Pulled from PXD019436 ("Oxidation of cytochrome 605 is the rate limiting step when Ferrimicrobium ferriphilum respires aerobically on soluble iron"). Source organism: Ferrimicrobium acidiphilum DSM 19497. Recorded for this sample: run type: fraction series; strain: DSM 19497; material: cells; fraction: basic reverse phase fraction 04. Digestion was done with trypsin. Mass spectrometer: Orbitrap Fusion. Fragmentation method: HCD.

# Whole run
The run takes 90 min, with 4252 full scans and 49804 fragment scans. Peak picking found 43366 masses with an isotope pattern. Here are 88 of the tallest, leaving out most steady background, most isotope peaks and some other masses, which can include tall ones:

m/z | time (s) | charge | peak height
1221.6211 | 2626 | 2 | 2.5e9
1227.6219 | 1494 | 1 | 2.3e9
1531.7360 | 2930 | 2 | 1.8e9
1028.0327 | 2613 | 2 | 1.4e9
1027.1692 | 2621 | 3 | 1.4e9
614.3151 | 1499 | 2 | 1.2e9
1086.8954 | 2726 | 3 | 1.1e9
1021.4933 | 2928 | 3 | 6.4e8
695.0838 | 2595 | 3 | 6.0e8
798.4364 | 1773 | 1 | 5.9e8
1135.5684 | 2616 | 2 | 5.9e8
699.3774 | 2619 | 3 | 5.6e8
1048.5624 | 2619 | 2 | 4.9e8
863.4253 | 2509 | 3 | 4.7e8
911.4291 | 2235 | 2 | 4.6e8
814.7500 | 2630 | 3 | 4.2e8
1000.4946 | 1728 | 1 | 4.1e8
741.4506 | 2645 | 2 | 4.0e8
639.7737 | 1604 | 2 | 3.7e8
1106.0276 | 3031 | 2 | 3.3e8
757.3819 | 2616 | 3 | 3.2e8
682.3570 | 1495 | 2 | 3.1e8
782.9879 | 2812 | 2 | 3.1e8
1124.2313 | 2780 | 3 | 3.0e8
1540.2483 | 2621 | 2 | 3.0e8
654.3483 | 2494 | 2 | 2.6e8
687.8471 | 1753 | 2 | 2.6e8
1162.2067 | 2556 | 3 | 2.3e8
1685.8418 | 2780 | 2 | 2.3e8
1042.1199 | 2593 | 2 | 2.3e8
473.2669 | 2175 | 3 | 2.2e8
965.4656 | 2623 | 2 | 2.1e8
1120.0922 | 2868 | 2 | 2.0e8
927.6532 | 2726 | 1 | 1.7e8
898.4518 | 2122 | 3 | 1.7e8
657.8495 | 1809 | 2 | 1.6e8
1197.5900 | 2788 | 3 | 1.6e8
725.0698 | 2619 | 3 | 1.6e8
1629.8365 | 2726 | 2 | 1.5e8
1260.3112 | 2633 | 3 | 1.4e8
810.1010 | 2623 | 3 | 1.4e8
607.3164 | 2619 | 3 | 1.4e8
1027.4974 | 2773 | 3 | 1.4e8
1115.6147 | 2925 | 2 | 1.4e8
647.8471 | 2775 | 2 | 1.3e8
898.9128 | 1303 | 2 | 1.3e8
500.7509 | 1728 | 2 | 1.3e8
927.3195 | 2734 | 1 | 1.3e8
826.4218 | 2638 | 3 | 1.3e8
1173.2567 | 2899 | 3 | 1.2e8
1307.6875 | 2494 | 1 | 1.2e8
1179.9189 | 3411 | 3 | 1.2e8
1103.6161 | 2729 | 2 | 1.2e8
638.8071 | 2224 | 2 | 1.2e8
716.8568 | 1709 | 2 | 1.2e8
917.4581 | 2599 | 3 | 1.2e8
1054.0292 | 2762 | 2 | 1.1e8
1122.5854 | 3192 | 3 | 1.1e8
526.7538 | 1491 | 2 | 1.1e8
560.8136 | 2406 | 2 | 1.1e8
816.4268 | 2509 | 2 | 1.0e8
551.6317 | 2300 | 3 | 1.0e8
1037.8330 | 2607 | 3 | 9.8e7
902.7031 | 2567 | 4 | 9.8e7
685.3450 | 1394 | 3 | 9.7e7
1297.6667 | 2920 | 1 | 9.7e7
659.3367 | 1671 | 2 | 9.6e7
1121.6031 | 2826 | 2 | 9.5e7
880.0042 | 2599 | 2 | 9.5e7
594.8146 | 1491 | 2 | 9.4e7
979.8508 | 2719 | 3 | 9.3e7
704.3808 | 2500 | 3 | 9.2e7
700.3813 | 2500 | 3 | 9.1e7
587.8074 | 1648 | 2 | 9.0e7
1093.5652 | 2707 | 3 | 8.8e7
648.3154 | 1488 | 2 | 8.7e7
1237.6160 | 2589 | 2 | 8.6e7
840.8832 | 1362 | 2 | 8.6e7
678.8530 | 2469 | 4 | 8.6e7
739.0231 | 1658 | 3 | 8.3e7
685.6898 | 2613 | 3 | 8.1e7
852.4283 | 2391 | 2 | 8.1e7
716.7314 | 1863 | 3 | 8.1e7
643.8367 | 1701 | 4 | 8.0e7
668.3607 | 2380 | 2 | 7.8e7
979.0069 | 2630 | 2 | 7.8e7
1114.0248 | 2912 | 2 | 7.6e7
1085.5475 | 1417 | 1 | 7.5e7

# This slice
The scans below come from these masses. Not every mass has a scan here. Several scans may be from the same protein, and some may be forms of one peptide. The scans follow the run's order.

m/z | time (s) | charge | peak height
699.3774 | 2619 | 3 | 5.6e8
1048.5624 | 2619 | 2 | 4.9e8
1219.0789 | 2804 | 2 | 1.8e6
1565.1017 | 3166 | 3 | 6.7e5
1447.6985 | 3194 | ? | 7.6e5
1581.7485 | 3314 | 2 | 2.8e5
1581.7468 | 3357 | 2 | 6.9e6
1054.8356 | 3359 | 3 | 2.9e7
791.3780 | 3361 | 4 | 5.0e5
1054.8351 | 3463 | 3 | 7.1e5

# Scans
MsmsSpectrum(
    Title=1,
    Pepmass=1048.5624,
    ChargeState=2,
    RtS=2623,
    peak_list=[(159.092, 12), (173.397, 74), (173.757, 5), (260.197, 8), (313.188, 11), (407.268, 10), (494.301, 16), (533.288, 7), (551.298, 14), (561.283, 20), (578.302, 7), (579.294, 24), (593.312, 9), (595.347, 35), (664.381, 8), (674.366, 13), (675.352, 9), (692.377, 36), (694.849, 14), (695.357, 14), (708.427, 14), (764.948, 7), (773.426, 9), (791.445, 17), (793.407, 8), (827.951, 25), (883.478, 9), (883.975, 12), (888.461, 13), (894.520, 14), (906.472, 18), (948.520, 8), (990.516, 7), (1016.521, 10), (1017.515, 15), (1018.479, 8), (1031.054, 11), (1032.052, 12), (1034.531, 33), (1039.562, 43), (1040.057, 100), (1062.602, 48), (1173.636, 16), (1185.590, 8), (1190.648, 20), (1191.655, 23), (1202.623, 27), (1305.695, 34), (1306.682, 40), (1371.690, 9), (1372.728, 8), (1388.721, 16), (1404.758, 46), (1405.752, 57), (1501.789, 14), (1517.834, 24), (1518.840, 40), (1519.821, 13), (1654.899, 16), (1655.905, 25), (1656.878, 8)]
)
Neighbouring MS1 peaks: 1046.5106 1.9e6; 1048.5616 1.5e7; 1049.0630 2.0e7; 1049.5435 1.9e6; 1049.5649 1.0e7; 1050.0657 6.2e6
Annotated peaks: 260.197 is y2, 407.268 is y3, 494.301 is y4, 595.347 is y5, 708.427 is y6, 894.520 is y7, 1062.602 is y9, 1190.648 is y10, 1305.695 is y11, 1404.758 is y12, 1517.834 is y13, 1654.899 is y14, 827.951 is y14++, 313.188 is b3, 579.294 is b5, 692.377 is b6, 791.445 is b7, 906.472 is b8, 1034.531 is b9, 1202.623 is b11, 1388.721 is b12, 694.849 is b12++, 1501.789 is b13, 948.520 is y8-NH3, 1173.636 is y10-NH3, 883.478 is y15-H2O++, 883.975 is y15-NH3++, 561.283 is b5-H2O, 674.366 is b6-H2O, 675.352 is b6-NH3, 773.426 is b7-H2O, 888.461 is b8-H2O, 1016.521 is b9-H2O, 1017.515 is b9-NH3, 1185.590 is b11-NH3, 1371.690 is b12-NH3, 793.407 is b14-NH3++, 551.298 is a5, 664.381 is a6, 1039.562 is prec-H2O++, 1040.057 is prec-NH3++, 159.092 is W immonium, 695.357 is b12++ iso1, 1191.655 is y10 iso1, 1405.752 is y12 iso1, 1518.840 is y13 iso1, 1655.905 is y14 iso1
Likeliest peptide: QALQ[Deamidated]HLVDQPAWITSFLK (prob. 0.75) or Q[Deamidated]ALQHLVDQPAWITSFLK (prob. 0.20)

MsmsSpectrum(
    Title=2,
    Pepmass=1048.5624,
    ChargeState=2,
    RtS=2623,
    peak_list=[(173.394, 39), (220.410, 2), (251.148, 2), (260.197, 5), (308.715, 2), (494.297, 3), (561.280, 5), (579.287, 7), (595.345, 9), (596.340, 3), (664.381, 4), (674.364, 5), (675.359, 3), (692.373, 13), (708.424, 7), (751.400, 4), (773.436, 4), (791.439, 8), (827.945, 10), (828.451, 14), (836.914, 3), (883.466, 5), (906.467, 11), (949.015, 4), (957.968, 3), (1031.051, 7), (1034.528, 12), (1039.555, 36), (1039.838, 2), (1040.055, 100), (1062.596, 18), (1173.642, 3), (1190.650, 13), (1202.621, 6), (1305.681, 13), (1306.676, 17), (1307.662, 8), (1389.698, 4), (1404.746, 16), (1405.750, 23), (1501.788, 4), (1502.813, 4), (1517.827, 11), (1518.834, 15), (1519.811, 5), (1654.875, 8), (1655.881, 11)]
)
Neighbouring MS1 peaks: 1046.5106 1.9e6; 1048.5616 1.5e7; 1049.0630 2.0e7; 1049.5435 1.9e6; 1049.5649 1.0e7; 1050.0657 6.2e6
Annotated peaks: 260.197 is y2, 494.297 is y4, 595.345 is y5, 708.424 is y6, 1062.596 is y9, 1190.650 is y10, 1305.681 is y11, 1404.746 is y12, 1517.827 is y13, 1654.875 is y14, 827.945 is y14++, 949.015 is y16++, 579.287 is b5, 692.373 is b6, 791.439 is b7, 906.467 is b8, 1034.528 is b9, 1202.621 is b11, 1501.788 is b13, 751.400 is b13++, 1173.642 is y10-NH3, 883.466 is y15-H2O++, 561.280 is b5-H2O, 674.364 is b6-H2O, 773.436 is b7-H2O, 836.914 is b15-NH3++, 664.381 is a6, 1039.555 is prec-H2O++, 1040.055 is prec-NH3++, 251.148 is HL internal, 828.451 is y14++ iso1, 1306.676 is y11 iso1, 1405.750 is y12 iso1, 1518.834 is y13 iso1, 1655.881 is y14 iso1
Likeliest peptide: QALQ[Deamidated]HLVDQPAWITSFLK (prob. 0.85) or Q[Deamidated]ALQHLVDQPAWITSFLK (prob. 0.10)

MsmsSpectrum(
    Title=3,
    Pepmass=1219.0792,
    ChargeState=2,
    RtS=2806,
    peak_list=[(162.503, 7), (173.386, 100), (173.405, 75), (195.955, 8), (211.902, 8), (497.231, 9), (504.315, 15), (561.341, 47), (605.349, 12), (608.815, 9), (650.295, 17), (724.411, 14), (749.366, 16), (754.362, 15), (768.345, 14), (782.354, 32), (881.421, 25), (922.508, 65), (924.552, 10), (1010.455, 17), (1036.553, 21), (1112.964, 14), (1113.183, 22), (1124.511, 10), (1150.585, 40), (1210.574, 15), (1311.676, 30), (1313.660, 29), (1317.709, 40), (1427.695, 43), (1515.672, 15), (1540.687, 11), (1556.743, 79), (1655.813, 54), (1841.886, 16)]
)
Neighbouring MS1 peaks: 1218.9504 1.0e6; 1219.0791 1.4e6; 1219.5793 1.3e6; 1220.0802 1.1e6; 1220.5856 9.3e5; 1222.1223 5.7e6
Annotated peaks: 504.315 is y4, 561.341 is y5, 724.411 is y6, 922.508 is y8, 1036.553 is y9, 1150.585 is y10, 1313.660 is y11, 1427.695 is y12, 1556.743 is y13, 1655.813 is y14, 1841.886 is y15, 782.354 is b6, 881.421 is b7, 1010.455 is b8, 1124.511 is b9, 1515.672 is b12, 754.362 is a6, 1210.574 is prec-NH3++
Likeliest peptide: LGFDYWVENYNNPTYGPLFK (prob. 0.99)

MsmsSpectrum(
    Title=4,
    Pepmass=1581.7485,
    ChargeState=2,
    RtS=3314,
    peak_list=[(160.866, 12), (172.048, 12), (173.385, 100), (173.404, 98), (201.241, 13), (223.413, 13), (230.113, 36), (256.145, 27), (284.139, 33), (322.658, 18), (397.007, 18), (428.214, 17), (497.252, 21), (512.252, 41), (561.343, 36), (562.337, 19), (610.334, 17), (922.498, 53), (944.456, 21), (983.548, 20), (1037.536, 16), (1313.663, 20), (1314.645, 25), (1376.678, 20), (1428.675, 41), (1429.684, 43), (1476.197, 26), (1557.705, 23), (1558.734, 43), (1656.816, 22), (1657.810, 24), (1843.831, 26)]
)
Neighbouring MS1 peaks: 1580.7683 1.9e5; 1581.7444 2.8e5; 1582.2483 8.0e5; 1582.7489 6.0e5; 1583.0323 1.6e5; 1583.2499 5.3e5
Annotated peaks: 561.343 is y5, 922.498 is y8, 1037.536 is y9, 1314.645 is y11, 1428.675 is y12, 1557.705 is y13, 1656.816 is y14, 497.252 is b4, 610.334 is b5, 512.252 is PWID internal, 1429.684 is y12 iso1, 1657.810 is y14 iso1
Likeliest peptide: VNPWIDLGFDYWVENYNN[Deamidated]PTYGPLFK (prob. 0.85) or none of these (prob. 0.15)

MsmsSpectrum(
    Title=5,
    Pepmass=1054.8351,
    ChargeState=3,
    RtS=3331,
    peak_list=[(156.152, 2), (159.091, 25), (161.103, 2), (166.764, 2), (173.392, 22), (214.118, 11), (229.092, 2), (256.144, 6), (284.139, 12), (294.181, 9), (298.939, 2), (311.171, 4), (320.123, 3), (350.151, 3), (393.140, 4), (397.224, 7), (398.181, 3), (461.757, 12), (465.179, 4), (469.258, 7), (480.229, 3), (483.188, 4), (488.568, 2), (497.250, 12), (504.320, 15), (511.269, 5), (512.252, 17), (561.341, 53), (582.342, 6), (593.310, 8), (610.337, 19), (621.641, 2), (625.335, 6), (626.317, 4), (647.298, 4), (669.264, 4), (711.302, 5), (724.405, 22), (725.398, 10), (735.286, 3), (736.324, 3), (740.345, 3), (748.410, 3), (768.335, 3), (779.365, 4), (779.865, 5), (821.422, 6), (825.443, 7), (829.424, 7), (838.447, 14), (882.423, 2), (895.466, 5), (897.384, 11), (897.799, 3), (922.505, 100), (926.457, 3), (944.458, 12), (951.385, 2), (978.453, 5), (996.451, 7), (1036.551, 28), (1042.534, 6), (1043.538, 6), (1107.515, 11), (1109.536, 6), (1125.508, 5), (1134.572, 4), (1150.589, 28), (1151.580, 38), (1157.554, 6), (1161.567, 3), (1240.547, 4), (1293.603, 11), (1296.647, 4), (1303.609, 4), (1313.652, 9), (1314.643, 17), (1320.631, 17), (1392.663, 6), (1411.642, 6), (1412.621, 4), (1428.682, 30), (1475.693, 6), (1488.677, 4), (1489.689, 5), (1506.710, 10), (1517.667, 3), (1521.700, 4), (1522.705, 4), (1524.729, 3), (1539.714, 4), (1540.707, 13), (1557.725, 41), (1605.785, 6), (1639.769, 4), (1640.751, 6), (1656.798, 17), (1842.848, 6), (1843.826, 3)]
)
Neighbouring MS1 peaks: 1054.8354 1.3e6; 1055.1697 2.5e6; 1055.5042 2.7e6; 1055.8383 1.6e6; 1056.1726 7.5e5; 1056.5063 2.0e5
Same neutral mass as scan 4, at another charge and at about the same time. A modification may sit on another residue here, which would move the fragments between the two sites. Shared peaks include that scan's b4, b5, y5, y8, y11, y12, y13 and y14.
Annotated peaks: 294.181 is y2, 504.320 is y4, 561.341 is y5, 724.405 is y6, 825.443 is y7, 922.505 is y8, 461.757 is y8++, 1036.551 is y9, 1151.580 is y10, 1314.643 is y11, 1428.682 is y12, 1557.725 is y13, 779.365 is y13++, 1656.798 is y14, 1842.848 is y15, 214.118 is b2, 311.171 is b3, 497.250 is b4, 610.337 is b5, 838.447 is b7, 895.466 is b8, 1042.534 is b9, 1157.554 is b10, 1320.631 is b11, 1506.710 is b12, 1605.785 is b13, 1411.642 is y12-NH3, 1539.714 is y13-H2O, 1540.707 is y13-NH3, 1639.769 is y14-NH3, 1125.508 is y18-H2O++, 480.229 is b4-NH3, 593.310 is b5-NH3, 821.422 is b7-NH3, 1303.609 is b11-NH3, 1488.677 is b12-H2O, 1489.689 is b12-NH3, 469.258 is a4, 582.342 is a5, 256.144 is PW-CO internal, 284.139 is PW internal, 320.123 is GFD internal, 350.151 is YW internal, 393.140 is NYN[Deamidated] internal, 397.224 is PWI internal, 398.181 is NPW internal, 465.179 is DYW internal, 483.188 is GFDY internal, 511.269 is NPWI internal, 512.252 is PWID internal, 625.335 is PWIDL internal, 159.091 is W immonium, 779.865 is y13++ iso1, 1043.538 is b9 iso1
Likeliest peptide: VNPWIDLGFDYWVENYN[Deamidated]NPTYGPLFK (prob. 0.85) or VNPWIDLGFDYWVEN[Deamidated]YNNPTYGPLFK (prob. 0.15)

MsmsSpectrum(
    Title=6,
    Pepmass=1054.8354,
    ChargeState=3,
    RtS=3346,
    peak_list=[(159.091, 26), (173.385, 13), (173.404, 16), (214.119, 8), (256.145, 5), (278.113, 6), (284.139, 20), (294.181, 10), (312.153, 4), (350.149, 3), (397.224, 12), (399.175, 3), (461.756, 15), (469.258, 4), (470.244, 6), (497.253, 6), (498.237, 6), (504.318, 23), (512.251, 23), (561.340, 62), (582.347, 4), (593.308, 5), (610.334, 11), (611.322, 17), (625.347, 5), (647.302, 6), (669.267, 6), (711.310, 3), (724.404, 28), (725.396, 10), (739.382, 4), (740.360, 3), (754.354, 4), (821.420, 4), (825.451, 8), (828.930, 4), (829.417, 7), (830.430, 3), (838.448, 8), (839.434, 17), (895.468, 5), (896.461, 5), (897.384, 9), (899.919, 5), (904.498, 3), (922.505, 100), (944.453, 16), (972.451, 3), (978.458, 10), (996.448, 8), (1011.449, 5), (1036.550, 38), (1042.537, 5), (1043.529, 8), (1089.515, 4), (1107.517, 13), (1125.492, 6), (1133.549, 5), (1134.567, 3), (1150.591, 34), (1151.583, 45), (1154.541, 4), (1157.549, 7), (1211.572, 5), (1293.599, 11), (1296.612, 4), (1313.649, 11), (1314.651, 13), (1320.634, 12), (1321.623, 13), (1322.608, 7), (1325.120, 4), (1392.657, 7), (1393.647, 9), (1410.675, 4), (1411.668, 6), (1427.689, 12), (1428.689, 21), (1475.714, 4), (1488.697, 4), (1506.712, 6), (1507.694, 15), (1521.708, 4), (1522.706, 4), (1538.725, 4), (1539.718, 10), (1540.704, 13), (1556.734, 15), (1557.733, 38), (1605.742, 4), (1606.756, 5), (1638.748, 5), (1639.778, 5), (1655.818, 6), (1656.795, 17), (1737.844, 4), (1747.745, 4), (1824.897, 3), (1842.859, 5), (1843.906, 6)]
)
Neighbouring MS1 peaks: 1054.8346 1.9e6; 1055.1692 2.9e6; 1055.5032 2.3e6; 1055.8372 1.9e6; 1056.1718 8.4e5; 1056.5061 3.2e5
Annotated peaks: 294.181 is y2, 504.318 is y4, 561.340 is y5, 724.404 is y6, 825.451 is y7, 922.505 is y8, 461.756 is y8++, 1036.550 is y9, 1151.583 is y10, 1314.651 is y11, 1428.689 is y12, 1557.733 is y13, 1656.795 is y14, 1842.859 is y15, 214.119 is b2, 497.253 is b4, 610.334 is b5, 838.448 is b7, 895.468 is b8, 1042.537 is b9, 1157.549 is b10, 1320.634 is b11, 1506.712 is b12, 904.498 is y8-H2O, 1133.549 is y10-H2O, 1296.612 is y11-H2O, 1410.675 is y12-H2O, 1411.668 is y12-NH3, 1539.718 is y13-H2O, 1540.704 is y13-NH3, 1639.778 is y14-NH3, 1325.120 is y22-NH3++, 593.308 is b5-NH3, 821.420 is b7-NH3, 1488.697 is b12-H2O, 469.258 is a4, 256.145 is PW-CO internal, 278.113 is NY internal, 284.139 is PW internal, 350.149 is YW internal, 397.224 is PWI internal, 512.251 is PWID internal, 159.091 is W immonium
Likeliest peptide: VNPWIDLGFDYWVENYN[Deamidated]NPTYGPLFK (prob. 0.45) or VNPWIDLGFDYWVEN[Deamidated]YNNPTYGPLFK (prob. 0.45)

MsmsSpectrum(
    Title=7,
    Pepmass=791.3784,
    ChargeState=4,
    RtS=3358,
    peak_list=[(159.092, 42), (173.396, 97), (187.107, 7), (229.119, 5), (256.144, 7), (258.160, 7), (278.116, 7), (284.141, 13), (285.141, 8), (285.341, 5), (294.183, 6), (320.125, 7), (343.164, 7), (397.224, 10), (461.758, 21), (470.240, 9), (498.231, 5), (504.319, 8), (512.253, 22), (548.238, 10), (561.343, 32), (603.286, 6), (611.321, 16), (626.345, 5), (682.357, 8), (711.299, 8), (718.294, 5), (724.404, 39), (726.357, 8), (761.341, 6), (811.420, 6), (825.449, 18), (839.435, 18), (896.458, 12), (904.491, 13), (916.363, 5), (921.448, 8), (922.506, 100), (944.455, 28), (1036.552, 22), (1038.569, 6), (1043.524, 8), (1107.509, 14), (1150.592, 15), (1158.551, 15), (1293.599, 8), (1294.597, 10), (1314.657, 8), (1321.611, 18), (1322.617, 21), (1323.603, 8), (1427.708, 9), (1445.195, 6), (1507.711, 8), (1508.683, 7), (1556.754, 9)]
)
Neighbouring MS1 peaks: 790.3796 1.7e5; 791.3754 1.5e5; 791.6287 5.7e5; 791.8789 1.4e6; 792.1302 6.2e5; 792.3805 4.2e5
The same neutral mass as scan 5, at another charge and at about the same time. A modification may sit on another residue here, which would move the fragments between the two sites. Shared peaks include scan 5's y2, y4, y5, y6, y7, y8, y8++ and y9.
Annotated peaks: 294.183 is y2, 504.319 is y4, 561.343 is y5, 724.404 is y6, 825.449 is y7, 922.506 is y8, 461.758 is y8++, 1036.552 is y9, 1150.592 is y10, 1427.708 is y12, 1556.754 is y13, 921.448 is y15++, 498.231 is b4, 611.321 is b5, 726.357 is b6, 839.435 is b7, 896.458 is b8, 1043.524 is b9, 1158.551 is b10, 1321.611 is b11, 1507.711 is b12, 904.491 is y8-H2O, 187.107 is a2, 470.240 is a4, 229.119 is ID internal, 256.144 is PW-CO internal, 278.116 is NY internal, 284.141 is PW internal, 320.125 is GFD internal, 343.164 is VEN internal, 397.224 is PWI internal, 512.253 is N[Deamidated]PWI internal, 682.357 is PWIDLG internal, 159.092 is W immonium, 1322.617 is b11 iso1
Likeliest peptide: VN[Deamidated]PWIDLGFDYWVENYNNPTYGPLFK (prob. 0.95)

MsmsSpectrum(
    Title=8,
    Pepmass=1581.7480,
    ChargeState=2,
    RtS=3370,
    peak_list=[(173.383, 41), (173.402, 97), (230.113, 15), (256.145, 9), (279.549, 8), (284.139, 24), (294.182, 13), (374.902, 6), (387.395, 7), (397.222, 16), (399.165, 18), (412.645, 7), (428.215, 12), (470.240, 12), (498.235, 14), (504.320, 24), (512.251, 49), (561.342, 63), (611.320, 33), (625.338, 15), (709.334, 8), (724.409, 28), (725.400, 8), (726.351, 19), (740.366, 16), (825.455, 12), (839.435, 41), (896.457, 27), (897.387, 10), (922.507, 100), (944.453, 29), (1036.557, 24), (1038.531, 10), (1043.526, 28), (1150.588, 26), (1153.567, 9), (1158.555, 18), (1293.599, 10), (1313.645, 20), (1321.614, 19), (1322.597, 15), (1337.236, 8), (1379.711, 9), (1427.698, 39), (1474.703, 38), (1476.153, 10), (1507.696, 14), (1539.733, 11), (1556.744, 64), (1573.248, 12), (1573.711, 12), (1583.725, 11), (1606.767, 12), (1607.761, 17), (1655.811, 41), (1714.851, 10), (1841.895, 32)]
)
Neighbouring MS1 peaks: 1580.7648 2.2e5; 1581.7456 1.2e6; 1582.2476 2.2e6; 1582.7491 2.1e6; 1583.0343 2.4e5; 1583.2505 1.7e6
The same neutral mass as scan 5, at another charge. A modification may sit on another residue here, which would move the fragments between the two sites. The peaks in common include that scan's y2, y4, y5, y6, y7, y8 and y9.
Annotated peaks: 294.182 is y2, 504.320 is y4, 561.342 is y5, 724.409 is y6, 825.455 is y7, 922.507 is y8, 1036.557 is y9, 1150.588 is y10, 1313.645 is y11, 1427.698 is y12, 1556.744 is y13, 1655.811 is y14, 1841.895 is y15, 1474.703 is y24++, 498.235 is b4, 611.320 is b5, 726.351 is b6, 839.435 is b7, 896.457 is b8, 1043.526 is b9, 1158.555 is b10, 1321.614 is b11, 1507.696 is b12, 1606.767 is b13, 1539.733 is y13-NH3, 470.240 is a4, 1573.248 is prec-NH3++, 256.145 is PW-CO internal, 284.139 is PW internal, 397.222 is PWI internal, 399.165 is N[Deamidated]PW internal, 512.251 is N[Deamidated]PWI internal, 625.338 is PWIDL internal, 1607.761 is b13 iso1
Likeliest peptide: VN[Deamidated]PWIDLGFDYWVENYNNPTYGPLFK (prob. 0.95)

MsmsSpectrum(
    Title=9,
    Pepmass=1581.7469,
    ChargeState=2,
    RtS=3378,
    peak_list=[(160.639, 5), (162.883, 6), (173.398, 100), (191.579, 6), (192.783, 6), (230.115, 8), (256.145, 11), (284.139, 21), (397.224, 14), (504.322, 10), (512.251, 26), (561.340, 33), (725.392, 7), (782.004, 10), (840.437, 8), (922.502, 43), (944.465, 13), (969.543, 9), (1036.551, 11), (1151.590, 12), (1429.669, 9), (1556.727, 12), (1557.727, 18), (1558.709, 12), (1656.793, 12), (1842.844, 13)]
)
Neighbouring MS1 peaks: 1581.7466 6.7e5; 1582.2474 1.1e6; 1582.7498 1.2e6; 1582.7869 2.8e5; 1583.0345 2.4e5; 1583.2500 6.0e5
Same precursor as scan 8 and at about the same time. A modification may sit on another residue here, which would move the fragments between the two sites. Shared peaks include scan 8's y4, y5, y8 and y9.
Annotated peaks: 504.322 is y4, 561.340 is y5, 922.502 is y8, 1036.551 is y9, 1151.590 is y10, 1557.727 is y13, 1656.793 is y14, 1842.844 is y15, 397.224 is PWI internal, 512.251 is PWID internal
Likeliest peptide: VNPWIDLGFDYWVENYN[Deamidated]NPTYGPLFK (prob. 0.65) or VNPWIDLGFDYWVEN[Deamidated]YNNPTYGPLFK (prob. 0.15) or VNPWIDLGFDYWVENYNN[Deamidated]PTYGPLFK (prob. 0.10)

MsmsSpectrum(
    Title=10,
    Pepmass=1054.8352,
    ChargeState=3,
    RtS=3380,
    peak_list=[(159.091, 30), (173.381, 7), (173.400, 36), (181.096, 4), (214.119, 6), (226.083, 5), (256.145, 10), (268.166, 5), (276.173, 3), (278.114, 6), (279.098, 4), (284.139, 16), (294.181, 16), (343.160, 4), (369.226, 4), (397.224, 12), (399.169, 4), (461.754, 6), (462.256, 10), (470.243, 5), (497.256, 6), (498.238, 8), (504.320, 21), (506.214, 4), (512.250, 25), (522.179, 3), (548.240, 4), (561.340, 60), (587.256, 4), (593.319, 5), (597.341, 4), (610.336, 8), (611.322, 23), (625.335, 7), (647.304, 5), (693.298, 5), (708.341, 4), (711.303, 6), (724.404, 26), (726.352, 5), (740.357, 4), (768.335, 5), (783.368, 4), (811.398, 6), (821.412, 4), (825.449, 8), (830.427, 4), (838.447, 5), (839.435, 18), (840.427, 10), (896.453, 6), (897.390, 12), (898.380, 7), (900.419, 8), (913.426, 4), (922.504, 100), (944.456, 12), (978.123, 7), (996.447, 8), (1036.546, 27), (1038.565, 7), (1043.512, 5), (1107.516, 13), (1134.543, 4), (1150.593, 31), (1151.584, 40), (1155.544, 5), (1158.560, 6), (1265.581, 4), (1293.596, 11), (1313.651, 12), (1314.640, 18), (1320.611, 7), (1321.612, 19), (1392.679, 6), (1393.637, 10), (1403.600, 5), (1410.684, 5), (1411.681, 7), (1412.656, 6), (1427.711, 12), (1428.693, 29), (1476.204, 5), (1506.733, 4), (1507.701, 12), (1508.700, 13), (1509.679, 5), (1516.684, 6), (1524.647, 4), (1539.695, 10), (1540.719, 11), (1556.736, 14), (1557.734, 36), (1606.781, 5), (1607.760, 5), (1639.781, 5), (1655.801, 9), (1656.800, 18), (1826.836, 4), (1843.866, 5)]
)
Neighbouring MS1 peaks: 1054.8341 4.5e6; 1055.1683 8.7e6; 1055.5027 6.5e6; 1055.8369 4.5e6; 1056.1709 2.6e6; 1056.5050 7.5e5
The same precursor as scan 5. A modification may sit on another residue here, which would move the fragments between the two sites. Recurring here: scan 5's y2, y4, y5, y6, y7, y8, y8++ and y9.
Annotated peaks: 294.181 is y2, 504.320 is y4, 561.340 is y5, 724.404 is y6, 825.449 is y7, 922.504 is y8, 461.754 is y8++, 1036.546 is y9, 1150.593 is y10, 1313.651 is y11, 1427.711 is y12, 1556.736 is y13, 1655.801 is y14, 498.238 is b4, 611.322 is b5, 726.352 is b6, 839.435 is b7, 896.453 is b8, 1043.512 is b9, 1158.560 is b10, 1321.612 is b11, 1507.701 is b12, 1606.781 is b13, 276.173 is y2-H2O, 1410.684 is y12-NH3, 1539.695 is y13-NH3, 593.319 is b5-H2O, 708.341 is b6-H2O, 821.412 is b7-H2O, 470.243 is a4, 256.145 is PW-CO internal, 268.166 is GPL internal, 278.114 is NY internal, 279.098 is DY internal, 284.139 is PW internal, 343.160 is VEN internal, 397.224 is PWI internal, 399.169 is N[Deamidated]PW internal, 512.250 is N[Deamidated]PWI internal, 625.335 is PWIDL internal, 159.091 is W immonium, 1411.681 is y12-NH3 iso1, 1508.700 is b12 iso1
Likeliest peptide: VN[Deamidated]PWIDLGFDYWVENYNNPTYGPLFK (prob. 0.65) or none of these (prob. 0.35)

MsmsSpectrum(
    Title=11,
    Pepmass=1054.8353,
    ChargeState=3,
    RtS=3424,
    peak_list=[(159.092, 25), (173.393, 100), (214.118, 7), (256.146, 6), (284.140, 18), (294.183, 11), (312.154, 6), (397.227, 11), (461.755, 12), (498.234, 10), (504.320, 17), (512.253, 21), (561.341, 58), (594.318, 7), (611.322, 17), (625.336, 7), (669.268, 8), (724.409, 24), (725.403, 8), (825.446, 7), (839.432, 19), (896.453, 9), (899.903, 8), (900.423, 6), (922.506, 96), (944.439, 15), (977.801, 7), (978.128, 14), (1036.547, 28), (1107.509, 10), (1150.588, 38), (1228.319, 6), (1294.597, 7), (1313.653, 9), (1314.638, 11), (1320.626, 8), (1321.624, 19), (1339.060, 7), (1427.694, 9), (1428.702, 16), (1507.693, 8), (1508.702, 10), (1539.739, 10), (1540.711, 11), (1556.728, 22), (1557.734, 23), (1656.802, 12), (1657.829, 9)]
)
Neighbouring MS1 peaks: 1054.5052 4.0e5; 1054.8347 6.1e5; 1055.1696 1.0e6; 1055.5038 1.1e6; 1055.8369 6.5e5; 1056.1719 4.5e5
The same neutral mass as scan 7, at another charge. Shared peaks include that scan's y6, y7, y8, y8++, y9, y10, y12 and y13.
Annotated peaks: 294.183 is y2, 504.320 is y4, 561.341 is y5, 724.409 is y6, 825.446 is y7, 922.506 is y8, 461.755 is y8++, 1036.547 is y9, 1150.588 is y10, 1313.653 is y11, 1427.694 is y12, 1556.728 is y13, 312.154 is b3, 498.234 is b4, 611.322 is b5, 839.432 is b7, 896.453 is b8, 1321.624 is b11, 1507.693 is b12, 1539.739 is y13-NH3, 256.146 is PW-CO internal, 284.140 is PW internal, 397.227 is PWI internal, 512.253 is N[Deamidated]PWI internal, 625.336 is PWIDL internal, 159.092 is W immonium, 1508.702 is b12 iso1, 1557.734 is y13 iso1
Likeliest peptide: VN[Deamidated]PWIDLGFDYWVENYNNPTYGPLFK (prob. 0.85) or none of these (prob. 0.15)

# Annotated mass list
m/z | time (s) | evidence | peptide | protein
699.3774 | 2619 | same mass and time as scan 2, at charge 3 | QALQ[Deamidated]HLVDQPAWITSFLK (site uncertain) | oppA
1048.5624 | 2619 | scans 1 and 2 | QALQ[Deamidated]HLVDQPAWITSFLK (site uncertain) | oppA
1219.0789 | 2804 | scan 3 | LGFDYWVENYNNPTYGPLFK | oppA
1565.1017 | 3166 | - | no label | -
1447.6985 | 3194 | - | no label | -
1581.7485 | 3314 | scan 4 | VNPWIDLGFDYWVENYNN[Deamidated]PTYGPLFK | oppA
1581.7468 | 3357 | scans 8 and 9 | VN[Deamidated]PWIDLGFDYWVENYNNPTYGPLFK | oppA
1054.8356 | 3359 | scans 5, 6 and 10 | VNPWIDLGFDYWVENYN[Deamidated]NPTYGPLFK (site uncertain) | oppA
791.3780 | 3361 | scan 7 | VN[Deamidated]PWIDLGFDYWVENYNNPTYGPLFK | oppA
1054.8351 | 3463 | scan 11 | VN[Deamidated]PWIDLGFDYWVENYNNPTYGPLFK | oppA

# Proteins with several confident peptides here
- Scans 1, 2, 3, 4, 5, 6, 7, 8, 9 and 11: 3 peptides of Periplasmic oligopeptide-binding protein (oppA, A0A0D8FXN5). These scans cover residues 342-367 and 373-390 of its 626 residues. Scan 10 may belong here too.